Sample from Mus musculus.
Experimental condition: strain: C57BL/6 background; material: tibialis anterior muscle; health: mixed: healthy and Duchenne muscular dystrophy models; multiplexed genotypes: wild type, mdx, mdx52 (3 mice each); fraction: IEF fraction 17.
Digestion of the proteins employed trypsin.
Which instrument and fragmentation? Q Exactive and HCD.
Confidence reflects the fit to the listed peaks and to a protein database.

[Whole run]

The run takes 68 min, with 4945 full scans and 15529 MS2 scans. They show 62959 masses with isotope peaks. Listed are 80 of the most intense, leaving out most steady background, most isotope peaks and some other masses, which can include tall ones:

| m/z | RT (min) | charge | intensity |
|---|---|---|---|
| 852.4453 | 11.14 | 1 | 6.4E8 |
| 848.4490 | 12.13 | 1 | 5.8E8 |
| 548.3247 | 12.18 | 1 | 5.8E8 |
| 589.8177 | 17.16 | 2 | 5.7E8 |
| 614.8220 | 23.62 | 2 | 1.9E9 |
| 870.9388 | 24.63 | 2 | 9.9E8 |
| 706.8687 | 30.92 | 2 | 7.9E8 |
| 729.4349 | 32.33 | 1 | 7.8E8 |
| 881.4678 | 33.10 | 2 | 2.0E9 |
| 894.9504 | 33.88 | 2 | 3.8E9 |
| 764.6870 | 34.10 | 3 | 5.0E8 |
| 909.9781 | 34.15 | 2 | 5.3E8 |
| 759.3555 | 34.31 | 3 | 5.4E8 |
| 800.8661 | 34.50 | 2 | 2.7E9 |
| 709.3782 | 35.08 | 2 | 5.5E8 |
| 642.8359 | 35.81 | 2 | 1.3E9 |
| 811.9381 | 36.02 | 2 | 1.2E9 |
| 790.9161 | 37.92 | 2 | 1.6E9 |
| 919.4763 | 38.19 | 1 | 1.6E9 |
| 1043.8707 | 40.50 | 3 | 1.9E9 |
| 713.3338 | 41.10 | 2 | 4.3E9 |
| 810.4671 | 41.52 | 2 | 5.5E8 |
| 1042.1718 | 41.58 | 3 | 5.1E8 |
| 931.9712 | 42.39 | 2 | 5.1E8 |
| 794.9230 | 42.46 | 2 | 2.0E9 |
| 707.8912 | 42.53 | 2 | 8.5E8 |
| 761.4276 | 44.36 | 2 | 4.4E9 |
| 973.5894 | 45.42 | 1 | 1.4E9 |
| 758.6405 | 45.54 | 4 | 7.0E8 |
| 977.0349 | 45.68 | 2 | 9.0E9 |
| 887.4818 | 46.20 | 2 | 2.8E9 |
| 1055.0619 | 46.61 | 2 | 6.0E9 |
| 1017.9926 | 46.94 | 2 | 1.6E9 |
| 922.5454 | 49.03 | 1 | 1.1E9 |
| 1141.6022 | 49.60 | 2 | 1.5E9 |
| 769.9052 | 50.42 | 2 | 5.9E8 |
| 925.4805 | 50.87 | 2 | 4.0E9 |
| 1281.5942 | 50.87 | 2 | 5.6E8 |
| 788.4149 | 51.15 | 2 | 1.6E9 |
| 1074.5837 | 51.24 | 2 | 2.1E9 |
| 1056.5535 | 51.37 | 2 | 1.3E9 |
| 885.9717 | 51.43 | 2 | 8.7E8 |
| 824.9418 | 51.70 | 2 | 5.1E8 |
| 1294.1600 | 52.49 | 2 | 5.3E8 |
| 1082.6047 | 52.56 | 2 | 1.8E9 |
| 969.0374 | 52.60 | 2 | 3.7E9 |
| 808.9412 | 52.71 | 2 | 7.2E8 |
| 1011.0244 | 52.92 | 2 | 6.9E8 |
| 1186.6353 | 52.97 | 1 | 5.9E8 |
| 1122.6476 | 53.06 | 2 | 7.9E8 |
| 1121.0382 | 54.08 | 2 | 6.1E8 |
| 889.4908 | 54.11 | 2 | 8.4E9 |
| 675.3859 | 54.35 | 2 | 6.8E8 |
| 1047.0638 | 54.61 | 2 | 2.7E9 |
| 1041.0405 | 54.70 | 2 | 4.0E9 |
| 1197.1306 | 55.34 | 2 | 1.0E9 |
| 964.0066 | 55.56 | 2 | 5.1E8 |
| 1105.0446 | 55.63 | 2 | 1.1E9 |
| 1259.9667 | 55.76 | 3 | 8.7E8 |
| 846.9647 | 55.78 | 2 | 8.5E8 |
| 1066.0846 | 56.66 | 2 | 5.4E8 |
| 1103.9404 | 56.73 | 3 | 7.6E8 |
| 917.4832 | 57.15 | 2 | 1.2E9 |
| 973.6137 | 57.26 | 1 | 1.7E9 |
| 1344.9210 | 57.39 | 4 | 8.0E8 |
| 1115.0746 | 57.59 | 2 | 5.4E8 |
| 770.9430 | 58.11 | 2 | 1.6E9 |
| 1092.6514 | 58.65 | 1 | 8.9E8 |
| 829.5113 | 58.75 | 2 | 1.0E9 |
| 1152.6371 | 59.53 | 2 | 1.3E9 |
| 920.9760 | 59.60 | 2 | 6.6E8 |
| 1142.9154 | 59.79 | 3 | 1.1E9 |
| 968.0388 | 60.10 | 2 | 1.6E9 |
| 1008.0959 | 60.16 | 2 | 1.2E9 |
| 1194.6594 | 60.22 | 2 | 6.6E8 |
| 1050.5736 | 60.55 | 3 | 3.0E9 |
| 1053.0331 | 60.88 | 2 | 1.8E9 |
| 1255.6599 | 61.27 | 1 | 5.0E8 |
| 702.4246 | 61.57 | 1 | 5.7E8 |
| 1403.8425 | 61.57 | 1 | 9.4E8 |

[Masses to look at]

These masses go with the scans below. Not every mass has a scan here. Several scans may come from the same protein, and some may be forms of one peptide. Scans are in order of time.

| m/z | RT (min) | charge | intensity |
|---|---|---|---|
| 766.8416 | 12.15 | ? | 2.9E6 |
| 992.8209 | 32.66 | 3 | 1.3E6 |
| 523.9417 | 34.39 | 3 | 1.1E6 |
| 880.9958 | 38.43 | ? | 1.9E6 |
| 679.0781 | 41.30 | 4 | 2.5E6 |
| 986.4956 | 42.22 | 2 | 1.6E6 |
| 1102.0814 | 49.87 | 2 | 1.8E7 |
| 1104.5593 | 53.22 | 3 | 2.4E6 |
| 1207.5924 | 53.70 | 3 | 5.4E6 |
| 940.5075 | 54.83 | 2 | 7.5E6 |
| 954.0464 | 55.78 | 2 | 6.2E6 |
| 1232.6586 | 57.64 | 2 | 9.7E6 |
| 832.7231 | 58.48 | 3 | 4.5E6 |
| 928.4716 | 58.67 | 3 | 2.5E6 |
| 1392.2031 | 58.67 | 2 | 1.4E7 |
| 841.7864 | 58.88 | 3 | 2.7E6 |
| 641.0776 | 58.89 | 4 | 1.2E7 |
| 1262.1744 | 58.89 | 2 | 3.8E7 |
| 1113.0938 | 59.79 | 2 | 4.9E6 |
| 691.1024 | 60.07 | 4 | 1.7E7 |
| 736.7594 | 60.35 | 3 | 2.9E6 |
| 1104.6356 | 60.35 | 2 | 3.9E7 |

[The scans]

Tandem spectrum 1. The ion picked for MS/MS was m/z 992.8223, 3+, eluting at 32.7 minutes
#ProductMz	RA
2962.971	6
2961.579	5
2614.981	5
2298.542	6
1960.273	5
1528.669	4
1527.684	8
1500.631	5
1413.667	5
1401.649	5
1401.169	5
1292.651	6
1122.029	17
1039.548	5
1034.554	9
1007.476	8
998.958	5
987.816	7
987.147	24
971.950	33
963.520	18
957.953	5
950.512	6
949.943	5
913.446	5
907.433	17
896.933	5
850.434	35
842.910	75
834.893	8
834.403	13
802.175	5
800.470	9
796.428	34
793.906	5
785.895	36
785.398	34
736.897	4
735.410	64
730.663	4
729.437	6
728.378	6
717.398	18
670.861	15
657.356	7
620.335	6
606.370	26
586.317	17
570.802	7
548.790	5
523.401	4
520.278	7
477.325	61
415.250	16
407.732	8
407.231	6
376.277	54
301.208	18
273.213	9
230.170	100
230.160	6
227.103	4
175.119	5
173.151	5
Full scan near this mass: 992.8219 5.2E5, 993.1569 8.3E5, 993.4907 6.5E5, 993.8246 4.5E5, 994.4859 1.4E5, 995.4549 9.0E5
Ranked matches:
1) [TMT6plex]-ANGNARPETVTNDDEEALDEETK[TMT6plex] | 0.99
Explained peaks:
- internal PE, 227.103
- y2-H2O++, 230.160
- whole tag, 230.170
- a1, 273.213
- b1, 301.208
- y1, 376.277
- b6++, 407.231
- b2, 415.250
- y2, 477.325
- b8++, 520.278
- b9++, 570.802
- b4, 586.317
- y3, 606.370
- b10++, 620.335
- b5, 657.356
- b11++, 670.861
- y4-H2O, 717.398
- y4, 735.410
- b13++, 785.398
- b13++ iso1, 785.895
- b6-NH3, 796.428
- b14-NH3++, 834.403
- b14++, 842.910
- y5, 850.434
- b15++, 907.433
- y6, 963.520
- b16++, 971.950
- precursor-NH3+++, 987.147
- b17-NH3++, 998.958
- b17++, 1007.476
- y7, 1034.554
- b8, 1039.548
- y9, 1292.651

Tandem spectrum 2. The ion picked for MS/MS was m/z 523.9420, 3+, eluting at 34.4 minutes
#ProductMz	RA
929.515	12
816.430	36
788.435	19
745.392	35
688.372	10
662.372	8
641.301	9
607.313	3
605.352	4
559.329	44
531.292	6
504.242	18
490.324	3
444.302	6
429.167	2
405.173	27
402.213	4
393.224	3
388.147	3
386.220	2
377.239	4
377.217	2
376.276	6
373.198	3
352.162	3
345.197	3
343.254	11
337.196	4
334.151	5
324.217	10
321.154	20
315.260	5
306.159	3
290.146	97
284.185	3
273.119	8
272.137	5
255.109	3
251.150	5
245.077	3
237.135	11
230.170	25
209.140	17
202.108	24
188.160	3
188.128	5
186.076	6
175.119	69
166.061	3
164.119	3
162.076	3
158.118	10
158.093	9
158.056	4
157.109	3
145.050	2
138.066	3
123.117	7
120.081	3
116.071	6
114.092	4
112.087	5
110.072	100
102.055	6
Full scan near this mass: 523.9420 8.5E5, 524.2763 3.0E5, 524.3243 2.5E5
Ranked matches:
1) [TMT6plex]-LTDEGAIHVN[Deamidated]DR | 0.99
Explained peaks:
- immonium E, 102.055
- immonium H, 110.072
- immonium R-NH3, 112.087
- y1-H2O, 157.109
- y1-NH3, 158.093
- y1, 175.119
- internal HV-CO, 209.140
- whole tag, 230.170
- internal HV, 237.135
- internal DE, 245.077
- internal IH, 251.150
- y2-H2O, 272.137
- y2-NH3, 273.119
- y2, 290.146
- a1, 315.260
- y5++, 321.154
- b1, 343.254
- internal HVN[Deamidated], 352.162
- y3-NH3, 388.147
- y3, 405.173
- b2, 444.302
- y4, 504.242
- b3, 559.329
- y5, 641.301
- b4, 688.372
- b5, 745.392
- a6, 788.435
- b6, 816.430
- b7, 929.515

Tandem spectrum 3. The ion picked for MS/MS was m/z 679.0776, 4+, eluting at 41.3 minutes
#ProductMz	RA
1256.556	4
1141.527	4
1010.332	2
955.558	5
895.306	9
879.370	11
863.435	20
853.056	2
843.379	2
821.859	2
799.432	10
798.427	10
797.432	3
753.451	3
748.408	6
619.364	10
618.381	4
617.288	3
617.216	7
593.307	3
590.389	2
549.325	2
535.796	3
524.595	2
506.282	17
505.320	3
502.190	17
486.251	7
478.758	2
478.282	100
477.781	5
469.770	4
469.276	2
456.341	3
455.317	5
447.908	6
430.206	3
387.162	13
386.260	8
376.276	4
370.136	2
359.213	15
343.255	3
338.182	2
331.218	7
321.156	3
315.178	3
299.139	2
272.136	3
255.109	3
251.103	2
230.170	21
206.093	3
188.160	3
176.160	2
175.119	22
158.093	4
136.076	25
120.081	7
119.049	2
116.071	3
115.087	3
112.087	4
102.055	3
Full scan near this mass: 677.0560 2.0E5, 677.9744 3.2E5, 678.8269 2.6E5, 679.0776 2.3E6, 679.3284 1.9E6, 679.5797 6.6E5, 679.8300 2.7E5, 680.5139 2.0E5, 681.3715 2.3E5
Ranked matches:
1) [TMT6plex]-EFLEDYDDDRDDPK[TMT6plex]YYR as its M+1 isotope | 0.99
Explained peaks:
- immonium E, 102.055
- immonium R-NH3, 112.087
- immonium F, 120.081
- immonium Y, 136.076
- y1-NH3, 158.093
- y1, 175.119
- whole tag, 230.170
- internal DR, 272.136
- y2-NH3, 321.156
- a1, 331.218
- y2, 338.182
- b1, 359.213
- internal DDR, 387.162
- y8+++, 447.908
- internal PK[TMT6plex], 455.317
- y5-NH3++, 469.770
- y5++, 478.282
- y9+++, 486.251
- internal DDDR, 502.190
- b2, 506.282
- y10+++, 524.595
- y6++, 535.796
- y7++, 593.307
- y12+++, 617.288
- internal PK[TMT6plex]Y, 618.381
- b3, 619.364
- b4, 748.408
- b11++, 821.859
- b5, 863.435
- b12++, 879.370
- y5, 955.558
- b7, 1141.527
- b8, 1256.556

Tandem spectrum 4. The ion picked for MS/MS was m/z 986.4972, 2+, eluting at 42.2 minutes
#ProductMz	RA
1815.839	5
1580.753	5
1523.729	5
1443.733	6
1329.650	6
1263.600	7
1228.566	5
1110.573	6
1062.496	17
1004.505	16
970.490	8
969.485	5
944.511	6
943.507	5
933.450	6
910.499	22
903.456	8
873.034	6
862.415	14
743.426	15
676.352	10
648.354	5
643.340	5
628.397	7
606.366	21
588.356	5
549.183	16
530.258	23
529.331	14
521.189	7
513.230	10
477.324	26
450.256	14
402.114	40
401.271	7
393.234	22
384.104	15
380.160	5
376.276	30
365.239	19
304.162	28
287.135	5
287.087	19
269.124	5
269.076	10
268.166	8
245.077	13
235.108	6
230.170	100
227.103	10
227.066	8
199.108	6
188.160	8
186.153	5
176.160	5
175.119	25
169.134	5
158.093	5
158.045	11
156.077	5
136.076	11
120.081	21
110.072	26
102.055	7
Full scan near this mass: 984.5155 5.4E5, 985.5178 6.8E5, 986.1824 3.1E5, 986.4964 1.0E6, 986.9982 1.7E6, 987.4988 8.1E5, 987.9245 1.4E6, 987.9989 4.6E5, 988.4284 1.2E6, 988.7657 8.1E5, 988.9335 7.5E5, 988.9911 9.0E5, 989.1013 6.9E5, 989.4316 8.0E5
Ranked matches:
1) [TMT6plex]-YGPEGEAEPVAIPEER | 0.99
Explained peaks:
- immonium E, 102.055
- immonium Y, 136.076
- y1-NH3, 158.093
- y1, 175.119
- whole tag, 230.170
- internal PVA, 268.166
- y2-NH3, 287.135
- y2, 304.162
- a1, 365.239
- b1, 393.234
- b2, 450.256
- y4-NH3, 513.230
- y4, 530.258
- y5, 643.340
- a4, 648.354
- b4, 676.352
- b6, 862.415
- y8, 910.499
- b7, 933.450
- b8, 1062.496
- y10, 1110.573
- b11, 1329.650

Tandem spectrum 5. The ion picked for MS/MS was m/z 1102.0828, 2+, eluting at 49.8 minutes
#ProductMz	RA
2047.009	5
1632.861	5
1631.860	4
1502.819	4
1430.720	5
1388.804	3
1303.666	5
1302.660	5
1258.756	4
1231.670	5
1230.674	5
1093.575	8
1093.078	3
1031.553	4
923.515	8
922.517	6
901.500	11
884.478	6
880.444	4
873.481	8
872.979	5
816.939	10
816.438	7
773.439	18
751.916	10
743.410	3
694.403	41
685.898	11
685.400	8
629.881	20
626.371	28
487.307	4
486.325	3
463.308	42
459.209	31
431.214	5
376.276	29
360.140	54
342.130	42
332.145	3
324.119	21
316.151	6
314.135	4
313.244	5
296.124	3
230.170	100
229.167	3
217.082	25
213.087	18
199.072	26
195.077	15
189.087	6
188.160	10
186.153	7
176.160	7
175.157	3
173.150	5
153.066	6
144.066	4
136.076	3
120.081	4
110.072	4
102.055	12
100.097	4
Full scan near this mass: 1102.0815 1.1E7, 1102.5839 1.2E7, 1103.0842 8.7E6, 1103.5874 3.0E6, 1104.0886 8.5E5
Ranked matches:
1) [Acetyl]-TSEVIEDEK[TMT6plex]QFYSK[TMT6plex] | 0.99
Explained peaks:
- immonium E, 102.055
- immonium F, 120.081
- immonium Y, 136.076
- b1, 144.066
- internal SE-CO, 189.087
- internal SE-H2O, 199.072
- b2-H2O, 213.087
- internal SE, 217.082
- whole tag, 230.170
- internal SEV, 316.151
- a3, 332.145
- b3-H2O, 342.130
- b3, 360.140
- y1, 376.276
- a4, 431.214
- b4, 459.209
- y2, 463.308
- internal K[TMT6plex]Q, 486.325
- internal EK[TMT6plex], 487.307
- y3, 626.371
- y7-H2O++, 685.400
- y7-H2O++ iso1, 685.898
- y7++, 694.403
- y8-NH3++, 743.410
- y8++, 751.916
- y4, 773.439
- y9++, 816.438
- y9++ iso1, 816.939
- y10++, 872.979
- y10++ iso1, 873.481
- y5-NH3, 884.478
- y5, 901.500
- y11++, 922.517
- precursor-H2O++, 1093.078
- precursor-NH3++, 1093.575
- y6, 1258.756
- b9, 1302.660
- b9 iso1, 1303.666
- b10, 1430.720
- y8, 1502.819
- y9, 1631.860
- y9 iso1, 1632.861

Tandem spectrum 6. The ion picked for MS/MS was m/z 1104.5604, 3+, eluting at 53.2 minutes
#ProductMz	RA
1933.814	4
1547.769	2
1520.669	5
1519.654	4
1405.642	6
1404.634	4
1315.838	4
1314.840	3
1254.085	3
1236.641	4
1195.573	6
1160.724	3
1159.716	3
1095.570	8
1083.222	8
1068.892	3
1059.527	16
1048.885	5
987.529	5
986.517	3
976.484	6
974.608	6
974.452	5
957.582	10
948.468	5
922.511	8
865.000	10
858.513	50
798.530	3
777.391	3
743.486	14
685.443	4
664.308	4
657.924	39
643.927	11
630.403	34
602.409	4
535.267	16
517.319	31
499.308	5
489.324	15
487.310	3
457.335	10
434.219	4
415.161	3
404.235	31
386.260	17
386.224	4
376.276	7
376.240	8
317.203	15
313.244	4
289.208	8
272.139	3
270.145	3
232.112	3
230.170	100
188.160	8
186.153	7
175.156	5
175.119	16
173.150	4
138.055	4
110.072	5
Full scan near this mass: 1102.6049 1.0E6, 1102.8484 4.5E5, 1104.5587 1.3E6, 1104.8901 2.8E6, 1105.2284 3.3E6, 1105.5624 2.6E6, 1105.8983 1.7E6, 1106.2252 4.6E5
Ranked matches:
1) [TMT6plex]-SSILLDVK[TMT6plex]PWDDETDMTK[TMT6plex]LEEC[Carbamidomethyl] | 0.75
Explained peaks:
- whole tag, 230.170
- a1, 289.208
- b1, 317.203
- a2, 376.240
- b2-H2O, 386.224
- b2, 404.235
- internal VK[TMT6plex], 457.335
- a3, 489.324
- b3-H2O, 499.308
- b3, 517.319
- a4, 602.409
- b4, 630.403
- b8++, 657.924
- internal LDVK[TMT6plex], 685.443
- b5, 743.486
- b6, 858.513
- b7, 957.582
- b8, 1314.840
- b8 iso1, 1315.838

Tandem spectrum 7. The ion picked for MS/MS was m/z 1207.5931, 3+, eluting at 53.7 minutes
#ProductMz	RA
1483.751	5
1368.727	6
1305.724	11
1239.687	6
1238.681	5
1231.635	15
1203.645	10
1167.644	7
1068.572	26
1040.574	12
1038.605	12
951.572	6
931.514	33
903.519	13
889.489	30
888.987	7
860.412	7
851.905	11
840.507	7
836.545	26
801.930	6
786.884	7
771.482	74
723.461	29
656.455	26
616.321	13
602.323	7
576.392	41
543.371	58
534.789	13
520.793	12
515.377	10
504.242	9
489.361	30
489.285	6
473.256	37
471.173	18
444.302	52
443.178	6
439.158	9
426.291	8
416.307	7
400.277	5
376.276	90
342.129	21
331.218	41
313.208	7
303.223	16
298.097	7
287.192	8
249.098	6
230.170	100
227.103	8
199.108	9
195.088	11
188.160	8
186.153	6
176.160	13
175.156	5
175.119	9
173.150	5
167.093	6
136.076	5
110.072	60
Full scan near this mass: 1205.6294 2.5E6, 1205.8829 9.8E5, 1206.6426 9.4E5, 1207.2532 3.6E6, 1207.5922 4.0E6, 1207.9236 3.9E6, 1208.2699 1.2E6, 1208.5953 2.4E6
Ranked matches:
1) [TMT6plex]-TLVLDC[Carbamidomethyl]HYPEDEIGHEDEAESDIFSIK[TMT6plex] as its M+1 isotope | 0.99
Explained peaks:
- immonium H, 110.072
- immonium Y, 136.076
- internal GH-CO, 167.093
- internal GH, 195.088
- internal PE-CO, 199.108
- internal PE, 227.103
- whole tag, 230.170
- internal C[Carbamidomethyl]H, 298.097
- a1, 303.223
- b1, 331.218
- internal PED, 342.129
- y1, 376.276
- a2, 416.307
- b2-H2O, 426.291
- internal GHED, 439.158
- b2, 444.302
- internal PEDE, 471.173
- y2, 489.361
- a3, 515.377
- b7++, 534.789
- b3, 543.371
- y3, 576.392
- b8++, 616.321
- b4, 656.455
- y4, 723.461
- b5, 771.482
- b11++, 786.884
- y5, 836.545
- a6, 903.519
- b6, 931.514
- y6, 951.572
- y7, 1038.605
- a7, 1040.574
- b7, 1068.572
- y8, 1167.644
- a8, 1203.645
- b8, 1231.635
- y9, 1238.681
- y9 iso1, 1239.687

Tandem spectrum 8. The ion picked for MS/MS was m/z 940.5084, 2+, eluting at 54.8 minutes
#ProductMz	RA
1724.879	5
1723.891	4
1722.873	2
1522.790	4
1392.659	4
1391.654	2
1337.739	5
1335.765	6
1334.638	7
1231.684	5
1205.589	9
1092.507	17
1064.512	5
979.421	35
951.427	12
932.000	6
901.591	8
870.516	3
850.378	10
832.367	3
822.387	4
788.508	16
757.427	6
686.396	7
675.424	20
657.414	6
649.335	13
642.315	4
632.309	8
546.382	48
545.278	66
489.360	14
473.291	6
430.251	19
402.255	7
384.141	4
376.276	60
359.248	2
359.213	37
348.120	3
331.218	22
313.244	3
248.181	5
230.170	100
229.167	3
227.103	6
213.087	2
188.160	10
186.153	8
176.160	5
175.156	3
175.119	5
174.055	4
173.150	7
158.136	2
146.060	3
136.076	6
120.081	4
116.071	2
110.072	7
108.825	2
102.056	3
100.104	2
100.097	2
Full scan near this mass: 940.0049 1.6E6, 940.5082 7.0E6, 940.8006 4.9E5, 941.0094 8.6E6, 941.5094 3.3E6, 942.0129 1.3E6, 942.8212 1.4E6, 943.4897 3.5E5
Ranked matches:
1) [TMT6plex]-EADSW[Dioxidation]EIIEGLK[TMT6plex] | 0.90
Explained peaks:
- immonium E, 102.056
- whole tag, 230.170
- a1, 331.218
- internal W[Dioxidation]E, 348.120
- b1, 359.213
- y1-NH3, 359.248
- y1, 376.276
- a2, 402.255
- b2, 430.251
- y2, 489.360
- b3, 545.278
- y3, 546.382
- b4, 632.309
- y4-H2O, 657.414
- y4, 675.424
- y5, 788.508
- a5, 822.387
- b5-H2O, 832.367
- b5, 850.378
- y6, 901.591
- precursor-NH3++, 932.000
- a6, 951.427
- b6, 979.421
- a7, 1064.512
- b7, 1092.507
- b8, 1205.589
- y8-NH3, 1231.684
- b9, 1334.638
- b10, 1391.654

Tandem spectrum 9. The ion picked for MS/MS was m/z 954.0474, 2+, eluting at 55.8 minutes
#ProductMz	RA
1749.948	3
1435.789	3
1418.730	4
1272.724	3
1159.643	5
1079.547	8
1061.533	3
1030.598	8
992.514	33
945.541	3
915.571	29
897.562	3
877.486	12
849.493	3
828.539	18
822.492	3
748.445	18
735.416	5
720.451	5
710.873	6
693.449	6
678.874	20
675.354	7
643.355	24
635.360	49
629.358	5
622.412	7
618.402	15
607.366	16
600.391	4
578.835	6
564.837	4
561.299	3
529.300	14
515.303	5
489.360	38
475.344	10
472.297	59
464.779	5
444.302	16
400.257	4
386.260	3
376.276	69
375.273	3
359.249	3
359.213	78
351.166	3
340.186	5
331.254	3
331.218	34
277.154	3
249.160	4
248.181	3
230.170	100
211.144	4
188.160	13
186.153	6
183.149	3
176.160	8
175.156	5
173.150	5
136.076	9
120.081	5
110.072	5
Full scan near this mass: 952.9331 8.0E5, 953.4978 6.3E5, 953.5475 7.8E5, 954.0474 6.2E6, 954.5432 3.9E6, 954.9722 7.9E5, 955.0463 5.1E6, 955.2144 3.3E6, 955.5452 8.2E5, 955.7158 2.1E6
Ranked matches:
1) [TMT6plex]-ELYLEDSPLELK[TMT6plex] | 0.99
Explained peaks:
- immonium Y, 136.076
- internal PL-CO, 183.149
- internal PL, 211.144
- whole tag, 230.170
- internal LY-CO, 249.160
- internal LY, 277.154
- a1, 331.218
- internal PLE, 340.186
- b1, 359.213
- y1-NH3, 359.249
- y1, 376.276
- a2, 444.302
- b2, 472.297
- y2, 489.360
- y3-H2O, 600.391
- a3, 607.366
- y3, 618.402
- b3, 635.360
- a4, 720.451
- b4, 748.445
- y5, 828.539
- a5, 849.493
- b5, 877.486
- y6-H2O, 897.562
- y6, 915.571
- b6, 992.514
- y7, 1030.598
- b7-H2O, 1061.533
- b7, 1079.547
- y8, 1159.643
- y9, 1272.724
- b10, 1418.730
- y10, 1435.789

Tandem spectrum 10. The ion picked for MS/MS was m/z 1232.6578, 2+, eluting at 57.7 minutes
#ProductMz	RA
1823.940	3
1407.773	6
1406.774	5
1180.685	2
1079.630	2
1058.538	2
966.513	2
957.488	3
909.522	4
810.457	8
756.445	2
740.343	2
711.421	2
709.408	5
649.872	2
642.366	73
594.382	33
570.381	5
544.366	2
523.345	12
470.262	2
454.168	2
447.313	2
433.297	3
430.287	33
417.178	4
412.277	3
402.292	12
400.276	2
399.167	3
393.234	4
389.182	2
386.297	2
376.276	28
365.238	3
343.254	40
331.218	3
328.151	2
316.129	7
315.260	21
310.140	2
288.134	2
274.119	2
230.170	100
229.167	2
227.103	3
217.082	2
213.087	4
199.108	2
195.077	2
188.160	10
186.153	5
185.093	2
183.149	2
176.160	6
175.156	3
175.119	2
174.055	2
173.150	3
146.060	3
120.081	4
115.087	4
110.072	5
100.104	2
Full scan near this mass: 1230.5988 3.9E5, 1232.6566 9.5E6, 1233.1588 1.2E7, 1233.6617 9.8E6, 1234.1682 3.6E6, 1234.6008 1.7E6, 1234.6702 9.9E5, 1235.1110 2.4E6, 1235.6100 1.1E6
Ranked matches:
1) [TMT6plex]-LSPDPW[Dioxidation]TPETGLVTDAFK[TMT6plex] | 0.85
Explained peaks:
- immonium F, 120.081
- internal SP, 185.093
- internal TP, 199.108
- internal PD, 213.087
- internal TD, 217.082
- internal PE, 227.103
- whole tag, 230.170
- internal PW[Dioxidation]-CO, 288.134
- internal PDP, 310.140
- a1, 315.260
- internal PW[Dioxidation], 316.129
- internal TPE, 328.151
- b1, 343.254
- y1, 376.276
- internal PW[Dioxidation]T-H2O, 399.167
- a2, 402.292
- b2-H2O, 412.277
- internal PW[Dioxidation]T, 417.178
- b2, 430.287
- y2, 523.345
- y3, 594.382
- b4, 642.366
- y4, 709.408
- y5, 810.457
- y6, 909.522
- b6, 957.488
- b7, 1058.538
- y8, 1079.630
- y9, 1180.685
- y11, 1406.774
- y11 iso1, 1407.773

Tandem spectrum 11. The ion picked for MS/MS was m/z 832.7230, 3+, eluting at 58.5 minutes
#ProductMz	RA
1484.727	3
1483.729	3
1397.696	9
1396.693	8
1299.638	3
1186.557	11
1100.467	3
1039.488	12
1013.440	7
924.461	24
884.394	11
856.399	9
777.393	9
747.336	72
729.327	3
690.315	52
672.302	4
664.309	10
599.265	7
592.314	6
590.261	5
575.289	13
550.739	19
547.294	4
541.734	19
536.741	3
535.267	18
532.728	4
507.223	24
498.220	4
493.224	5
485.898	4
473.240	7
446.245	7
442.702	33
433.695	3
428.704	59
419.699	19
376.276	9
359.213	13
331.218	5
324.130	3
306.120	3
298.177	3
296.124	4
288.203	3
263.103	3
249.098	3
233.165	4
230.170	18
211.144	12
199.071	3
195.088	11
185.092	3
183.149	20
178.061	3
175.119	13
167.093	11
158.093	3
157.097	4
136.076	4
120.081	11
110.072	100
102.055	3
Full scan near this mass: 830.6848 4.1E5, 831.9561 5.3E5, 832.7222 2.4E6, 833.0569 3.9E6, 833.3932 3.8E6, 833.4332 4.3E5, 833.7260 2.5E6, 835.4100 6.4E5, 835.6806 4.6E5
Ranked matches:
1) [TMT6plex]-ESEDGHESPLFDFIESC[Carbamidomethyl]LR | 0.99
Explained peaks:
- immonium E, 102.055
- immonium H, 110.072
- immonium F, 120.081
- internal SP-CO, 157.097
- y1-NH3, 158.093
- internal GH-CO, 167.093
- y1, 175.119
- internal PL-CO, 183.149
- internal SP, 185.092
- internal GH, 195.088
- internal PL, 211.144
- whole tag, 230.170
- internal FD, 263.103
- y2, 288.203
- internal SPL, 298.177
- internal GHE-H2O, 306.120
- internal GHE, 324.130
- a1, 331.218
- b1, 359.213
- b6-H2O++, 433.695
- b6++, 442.702
- b2, 446.245
- internal PLFD, 473.240
- b7-H2O++, 498.220
- b7++, 507.223
- y4, 535.267
- b8-H2O++, 541.734
- a3, 547.294
- b8++, 550.739
- b3, 575.289
- b9-H2O++, 590.261
- b9++, 599.265
- y5, 664.309
- b4-H2O, 672.302
- b4, 690.315
- b5, 747.336
- y6, 777.393
- a6, 856.399
- b6, 884.394
- y7, 924.461
- b7, 1013.440
- y8, 1039.488
- b8, 1100.467
- y9, 1186.557
- y10, 1299.638
- y11, 1396.693
- y11 iso1, 1397.696
- y12, 1483.729
- y12 iso1, 1484.727

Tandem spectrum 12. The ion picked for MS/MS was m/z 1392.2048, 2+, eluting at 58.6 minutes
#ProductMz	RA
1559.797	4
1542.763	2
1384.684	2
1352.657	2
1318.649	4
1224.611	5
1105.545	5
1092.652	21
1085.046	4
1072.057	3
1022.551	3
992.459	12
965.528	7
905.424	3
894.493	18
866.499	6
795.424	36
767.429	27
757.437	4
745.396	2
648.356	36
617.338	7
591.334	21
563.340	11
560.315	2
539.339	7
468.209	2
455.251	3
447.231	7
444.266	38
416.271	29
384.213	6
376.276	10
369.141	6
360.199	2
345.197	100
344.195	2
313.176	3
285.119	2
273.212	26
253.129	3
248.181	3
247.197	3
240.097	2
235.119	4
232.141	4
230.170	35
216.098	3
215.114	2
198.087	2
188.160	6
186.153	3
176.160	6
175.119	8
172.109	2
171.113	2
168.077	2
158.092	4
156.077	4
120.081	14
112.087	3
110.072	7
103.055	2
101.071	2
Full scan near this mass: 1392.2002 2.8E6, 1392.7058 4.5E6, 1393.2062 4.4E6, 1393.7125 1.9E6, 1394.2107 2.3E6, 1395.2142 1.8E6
Ranked matches:
1) [TMT6plex]-DVFGFVAGSDQLNVISC[Carbamidomethyl]QGLSQGR | 0.99
Explained peaks:
- immonium Q, 101.071
- immonium R-NH3, 112.087
- immonium F, 120.081
- y1-NH3, 158.092
- internal VA, 171.113
- y1, 175.119
- internal SQ-H2O, 198.087
- y2-NH3, 215.114
- internal SQ, 216.098
- whole tag, 230.170
- y2, 232.141
- b1, 345.197
- y3, 360.199
- a2, 416.271
- b2, 444.266
- y4, 447.231
- y5, 560.315
- a3, 563.340
- b3, 591.334
- y6, 617.338
- b4, 648.356
- y7, 745.396
- a5, 767.429
- b5, 795.424
- a6, 866.499
- b6, 894.493
- y8, 905.424
- b7, 965.528
- y9, 992.459
- b8, 1022.551
- y10, 1105.545
- b10, 1224.611
- y12, 1318.649
- b11, 1352.657
- y14-NH3, 1542.763
- y14, 1559.797

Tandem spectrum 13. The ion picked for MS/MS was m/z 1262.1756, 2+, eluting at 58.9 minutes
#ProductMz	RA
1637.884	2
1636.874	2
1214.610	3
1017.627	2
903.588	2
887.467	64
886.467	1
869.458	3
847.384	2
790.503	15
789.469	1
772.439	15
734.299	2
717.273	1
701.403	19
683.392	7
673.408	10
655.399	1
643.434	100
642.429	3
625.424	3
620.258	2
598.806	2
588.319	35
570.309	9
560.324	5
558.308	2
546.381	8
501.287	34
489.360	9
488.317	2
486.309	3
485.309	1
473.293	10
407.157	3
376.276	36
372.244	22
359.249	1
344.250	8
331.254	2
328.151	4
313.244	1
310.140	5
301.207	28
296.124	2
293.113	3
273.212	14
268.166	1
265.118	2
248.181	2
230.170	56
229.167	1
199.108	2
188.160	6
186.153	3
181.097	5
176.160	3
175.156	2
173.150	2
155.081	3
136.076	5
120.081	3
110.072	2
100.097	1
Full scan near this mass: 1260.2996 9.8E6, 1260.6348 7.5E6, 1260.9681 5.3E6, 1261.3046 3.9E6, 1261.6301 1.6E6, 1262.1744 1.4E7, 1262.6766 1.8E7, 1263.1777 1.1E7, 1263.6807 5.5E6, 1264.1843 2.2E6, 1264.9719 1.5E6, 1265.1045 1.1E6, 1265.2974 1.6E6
Ranked matches:
1) [TMT6plex]-AAESLADPTEYENLFPGLK[TMT6plex] | 0.99
Explained peaks:
- immonium F, 120.081
- immonium Y, 136.076
- internal PG, 155.081
- internal PT-H2O, 181.097
- internal PT, 199.108
- whole tag, 230.170
- internal EY-CO, 265.118
- internal PGL, 268.166
- a1, 273.212
- internal EY, 293.113
- b1, 301.207
- internal PTE-H2O, 310.140
- internal PTE, 328.151
- a2, 344.250
- y1-NH3, 359.249
- b2, 372.244
- y1, 376.276
- internal YEN, 407.157
- a3, 473.293
- y2, 489.360
- b3, 501.287
- y3, 546.381
- a4, 560.324
- b4-H2O, 570.309
- b4, 588.319
- internal PTEYE, 620.258
- y4-H2O, 625.424
- y4, 643.434
- a5, 673.408
- b5-H2O, 683.392
- b5, 701.403
- internal PTEYEN, 734.299
- b6, 772.439
- y5, 790.503
- b7-H2O, 869.458
- b7, 887.467
- y6, 903.588
- y7, 1017.627
- b10, 1214.610
- y12, 1636.874
- y12 iso1, 1637.884

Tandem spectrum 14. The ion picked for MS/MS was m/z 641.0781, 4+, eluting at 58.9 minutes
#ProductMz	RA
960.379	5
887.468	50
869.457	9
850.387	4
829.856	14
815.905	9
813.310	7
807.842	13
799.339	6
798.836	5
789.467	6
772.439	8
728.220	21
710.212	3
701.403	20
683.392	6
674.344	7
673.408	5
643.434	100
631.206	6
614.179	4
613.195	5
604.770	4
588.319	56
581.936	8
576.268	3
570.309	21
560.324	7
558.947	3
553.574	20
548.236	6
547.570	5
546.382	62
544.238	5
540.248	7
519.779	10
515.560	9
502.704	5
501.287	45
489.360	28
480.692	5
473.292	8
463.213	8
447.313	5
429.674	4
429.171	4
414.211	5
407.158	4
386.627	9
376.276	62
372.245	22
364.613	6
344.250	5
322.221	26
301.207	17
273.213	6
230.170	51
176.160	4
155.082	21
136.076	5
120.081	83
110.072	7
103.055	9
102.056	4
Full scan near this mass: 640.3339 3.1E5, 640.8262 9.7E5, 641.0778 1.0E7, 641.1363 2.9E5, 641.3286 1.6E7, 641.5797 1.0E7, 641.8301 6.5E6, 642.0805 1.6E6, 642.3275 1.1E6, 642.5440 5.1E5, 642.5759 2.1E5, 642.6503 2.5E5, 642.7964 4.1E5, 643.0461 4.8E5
Relative to scan 13, this peptide measures about 37.95 Da heavier. Recurring here: scan 13's b4, b5, b6, b7, y1, y2, y3 and y4.
Ranked matches:
1) [TMT6plex]-AAESLADPTEYENLFPGLK[TMT6plex] with a calcium ion in place of two protons (+37.947 Da); the site is not settled | 0.90
Explained peaks:
- immonium E, 102.056
- immonium F, 120.081
- immonium Y, 136.076
- internal PG, 155.082
- whole tag, 230.170
- a1, 273.213
- b1, 301.207
- y4++, 322.221
- a2, 344.250
- b2, 372.245
- y1, 376.276
- a3, 473.292
- y2, 489.360
- b3, 501.287
- y3, 546.382
- a4, 560.324
- b4-H2O, 570.309
- b4, 588.319
- y4, 643.434
- a5, 673.408
- y9++, 674.344
- b5-H2O, 683.392
- b5, 701.403
- b6, 772.439
- b7-H2O, 869.457
- b7, 887.468

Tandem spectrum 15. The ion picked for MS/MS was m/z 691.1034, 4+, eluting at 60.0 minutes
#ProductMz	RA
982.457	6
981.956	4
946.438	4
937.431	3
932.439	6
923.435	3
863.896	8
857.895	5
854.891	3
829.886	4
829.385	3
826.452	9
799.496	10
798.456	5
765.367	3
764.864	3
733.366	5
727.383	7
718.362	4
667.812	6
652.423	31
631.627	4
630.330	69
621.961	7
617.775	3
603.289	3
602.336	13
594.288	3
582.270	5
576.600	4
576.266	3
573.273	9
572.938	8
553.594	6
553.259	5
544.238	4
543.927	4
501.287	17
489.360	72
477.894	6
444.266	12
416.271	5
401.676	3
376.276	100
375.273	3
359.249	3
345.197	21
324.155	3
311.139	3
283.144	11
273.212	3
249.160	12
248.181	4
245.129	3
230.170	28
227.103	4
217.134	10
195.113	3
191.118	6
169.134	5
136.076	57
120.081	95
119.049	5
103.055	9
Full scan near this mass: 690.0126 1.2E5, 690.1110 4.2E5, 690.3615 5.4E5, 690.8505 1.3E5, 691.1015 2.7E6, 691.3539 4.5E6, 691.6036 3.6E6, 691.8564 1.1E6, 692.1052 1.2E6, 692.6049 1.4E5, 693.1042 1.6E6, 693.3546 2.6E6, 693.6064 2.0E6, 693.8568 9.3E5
Ranked matches:
1) [TMT6plex]-DVGEPVPFPEPPESFAFYIK[TMT6plex] plus a calcium ion in place of two protons (+37.947 Da), site not determined | 0.90
Explained peaks:
- immonium F, 120.081
- immonium Y, 136.076
- internal PP, 195.113
- internal PF-CO, 217.134
- internal EP, 227.103
- whole tag, 230.170
- internal PF, 245.129
- internal FY-CO, 283.144
- internal FY, 311.139
- internal PPE, 324.155
- b1, 345.197
- y1-NH3, 359.249
- y1, 376.276
- a2, 416.271
- b2, 444.266
- y2, 489.360
- b3, 501.287
- a4, 602.336
- b4, 630.330
- y3, 652.423
- b5, 727.383
- a6, 798.456
- y4, 799.496
- b6, 826.452

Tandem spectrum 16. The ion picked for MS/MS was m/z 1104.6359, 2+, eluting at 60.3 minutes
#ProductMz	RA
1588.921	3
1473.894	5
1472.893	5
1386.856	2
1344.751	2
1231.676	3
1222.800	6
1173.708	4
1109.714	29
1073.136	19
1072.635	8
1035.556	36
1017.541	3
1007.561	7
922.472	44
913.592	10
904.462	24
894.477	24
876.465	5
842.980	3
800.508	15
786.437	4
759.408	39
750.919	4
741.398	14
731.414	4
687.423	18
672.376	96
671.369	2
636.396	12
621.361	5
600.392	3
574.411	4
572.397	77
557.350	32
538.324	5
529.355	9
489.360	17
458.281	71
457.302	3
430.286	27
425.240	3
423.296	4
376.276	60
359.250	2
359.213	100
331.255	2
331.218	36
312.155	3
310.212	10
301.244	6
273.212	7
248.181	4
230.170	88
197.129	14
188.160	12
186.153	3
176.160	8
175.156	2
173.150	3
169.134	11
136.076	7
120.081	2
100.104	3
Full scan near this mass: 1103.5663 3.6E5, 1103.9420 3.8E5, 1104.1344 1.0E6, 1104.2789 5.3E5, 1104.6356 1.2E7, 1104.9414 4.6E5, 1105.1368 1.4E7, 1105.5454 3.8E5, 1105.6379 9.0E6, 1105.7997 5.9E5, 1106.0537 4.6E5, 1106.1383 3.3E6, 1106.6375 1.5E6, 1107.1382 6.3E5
Ranked matches:
1) [TMT6plex]-EVVDSYLPVILDM[Oxidation]IK[TMT6plex] | 0.99
Explained peaks:
- immonium Y, 136.076
- internal PV-CO, 169.134
- internal PV, 197.129
- whole tag, 230.170
- internal LPV, 310.212
- a1, 331.218
- b1, 359.213
- y1-NH3, 359.250
- y1, 376.276
- internal LPVI, 423.296
- a2, 430.286
- b2, 458.281
- y2, 489.360
- a3, 529.355
- internal PVILD, 538.324
- b3, 557.350
- y3-CH4SO, 572.397
- y3, 636.396
- b4, 672.376
- y4-CH4SO, 687.423
- a5, 731.414
- b5-H2O, 741.398
- b5, 759.408
- y5-CH4SO, 800.508
- a6, 894.477
- b6-H2O, 904.462
- y6-CH4SO, 913.592
- b6, 922.472
- a7, 1007.561
- b7-H2O, 1017.541
- b7, 1035.556
- precursor-CH4SO++, 1072.635
- precursor-CH4SO++ iso1, 1073.136
- y8-CH4SO, 1109.714
- y8, 1173.708
- y9-CH4SO, 1222.800
- b9, 1231.676
- b10, 1344.751
- y11-CH4SO, 1472.893
- y11-CH4SO iso1, 1473.894

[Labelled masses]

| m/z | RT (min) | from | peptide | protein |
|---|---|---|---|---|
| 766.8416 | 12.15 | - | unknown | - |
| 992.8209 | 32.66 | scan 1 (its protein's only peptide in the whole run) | [TMT6plex]-ANGNARPETVTNDDEEALDEETK[TMT6plex] | Rbm25 (rests on one peptide) |
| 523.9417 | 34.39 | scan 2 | [TMT6plex]-LTDEGAIHVN[Deamidated]DR | Sec24b |
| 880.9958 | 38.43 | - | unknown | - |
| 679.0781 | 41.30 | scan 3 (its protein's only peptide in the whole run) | [TMT6plex]-EFLEDYDDDRDDPK[TMT6plex]YYR as its M+1 isotope | Rbm25 (rests on one peptide) |
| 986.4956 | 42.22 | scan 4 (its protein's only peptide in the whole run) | [TMT6plex]-YGPEGEAEPVAIPEER | Polg (rests on one peptide) |
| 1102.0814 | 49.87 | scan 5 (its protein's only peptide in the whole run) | [Acetyl]-TSEVIEDEK[TMT6plex]QFYSK[TMT6plex] | Ntmt1 (rests on one peptide) |
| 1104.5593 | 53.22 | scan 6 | [TMT6plex]-SSILLDVK[TMT6plex]PWDDETDMTK[TMT6plex]LEEC[Carbamidomethyl] (uncertain) | Eef1b, if the peptide is right |
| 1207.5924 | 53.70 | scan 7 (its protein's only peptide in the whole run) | [TMT6plex]-TLVLDC[Carbamidomethyl]HYPEDEIGHEDEAESDIFSIK[TMT6plex] as its M+1 isotope | C1qbp (rests on one peptide) |
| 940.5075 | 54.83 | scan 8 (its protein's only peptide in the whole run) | [TMT6plex]-EADSW[Dioxidation]EIIEGLK[TMT6plex] | Osbpl6 (rests on one peptide) |
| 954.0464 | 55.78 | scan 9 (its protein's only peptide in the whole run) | [TMT6plex]-ELYLEDSPLELK[TMT6plex] | Nup210 (rests on one peptide) |
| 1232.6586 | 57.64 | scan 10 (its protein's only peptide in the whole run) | [TMT6plex]-LSPDPW[Dioxidation]TPETGLVTDAFK[TMT6plex] | Acsl3 (rests on one peptide) |
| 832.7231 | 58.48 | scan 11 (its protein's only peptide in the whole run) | [TMT6plex]-ESEDGHESPLFDFIESC[Carbamidomethyl]LR | Copg2 (rests on one peptide) |
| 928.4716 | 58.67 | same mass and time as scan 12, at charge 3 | [TMT6plex]-DVFGFVAGSDQLNVISC[Carbamidomethyl]QGLSQGR | Col6a1 |
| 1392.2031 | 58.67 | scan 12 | [TMT6plex]-DVFGFVAGSDQLNVISC[Carbamidomethyl]QGLSQGR | Col6a1 |
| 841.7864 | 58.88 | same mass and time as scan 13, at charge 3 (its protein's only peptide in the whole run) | [TMT6plex]-AAESLADPTEYENLFPGLK[TMT6plex] | Copb2 (rests on one peptide) |
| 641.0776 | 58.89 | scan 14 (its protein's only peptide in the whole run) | [TMT6plex]-AAESLADPTEYENLFPGLK[TMT6plex] with a calcium ion in place of two protons (+37.947 Da); the site is not settled | Copb2 (rests on one peptide) |
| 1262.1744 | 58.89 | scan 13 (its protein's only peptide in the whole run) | [TMT6plex]-AAESLADPTEYENLFPGLK[TMT6plex] | Copb2 (rests on one peptide) |
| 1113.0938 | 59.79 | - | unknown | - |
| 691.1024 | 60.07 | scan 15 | [TMT6plex]-DVGEPVPFPEPPESFAFYIK[TMT6plex] and a calcium ion in place of two protons (+37.947 Da), position not fixed by the fragments | Lrpprc |
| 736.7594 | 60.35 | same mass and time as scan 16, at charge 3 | [TMT6plex]-EVVDSYLPVILDM[Oxidation]IK[TMT6plex] | Psap |
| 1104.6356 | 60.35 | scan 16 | [TMT6plex]-EVVDSYLPVILDM[Oxidation]IK[TMT6plex] | Psap |

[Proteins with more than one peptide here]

- Scans 1 and 3: 2 peptides of RNA-binding protein 25 (Rbm25, B2RY56). These scans cover residues 178-200 and 493-509 of its 838 residues.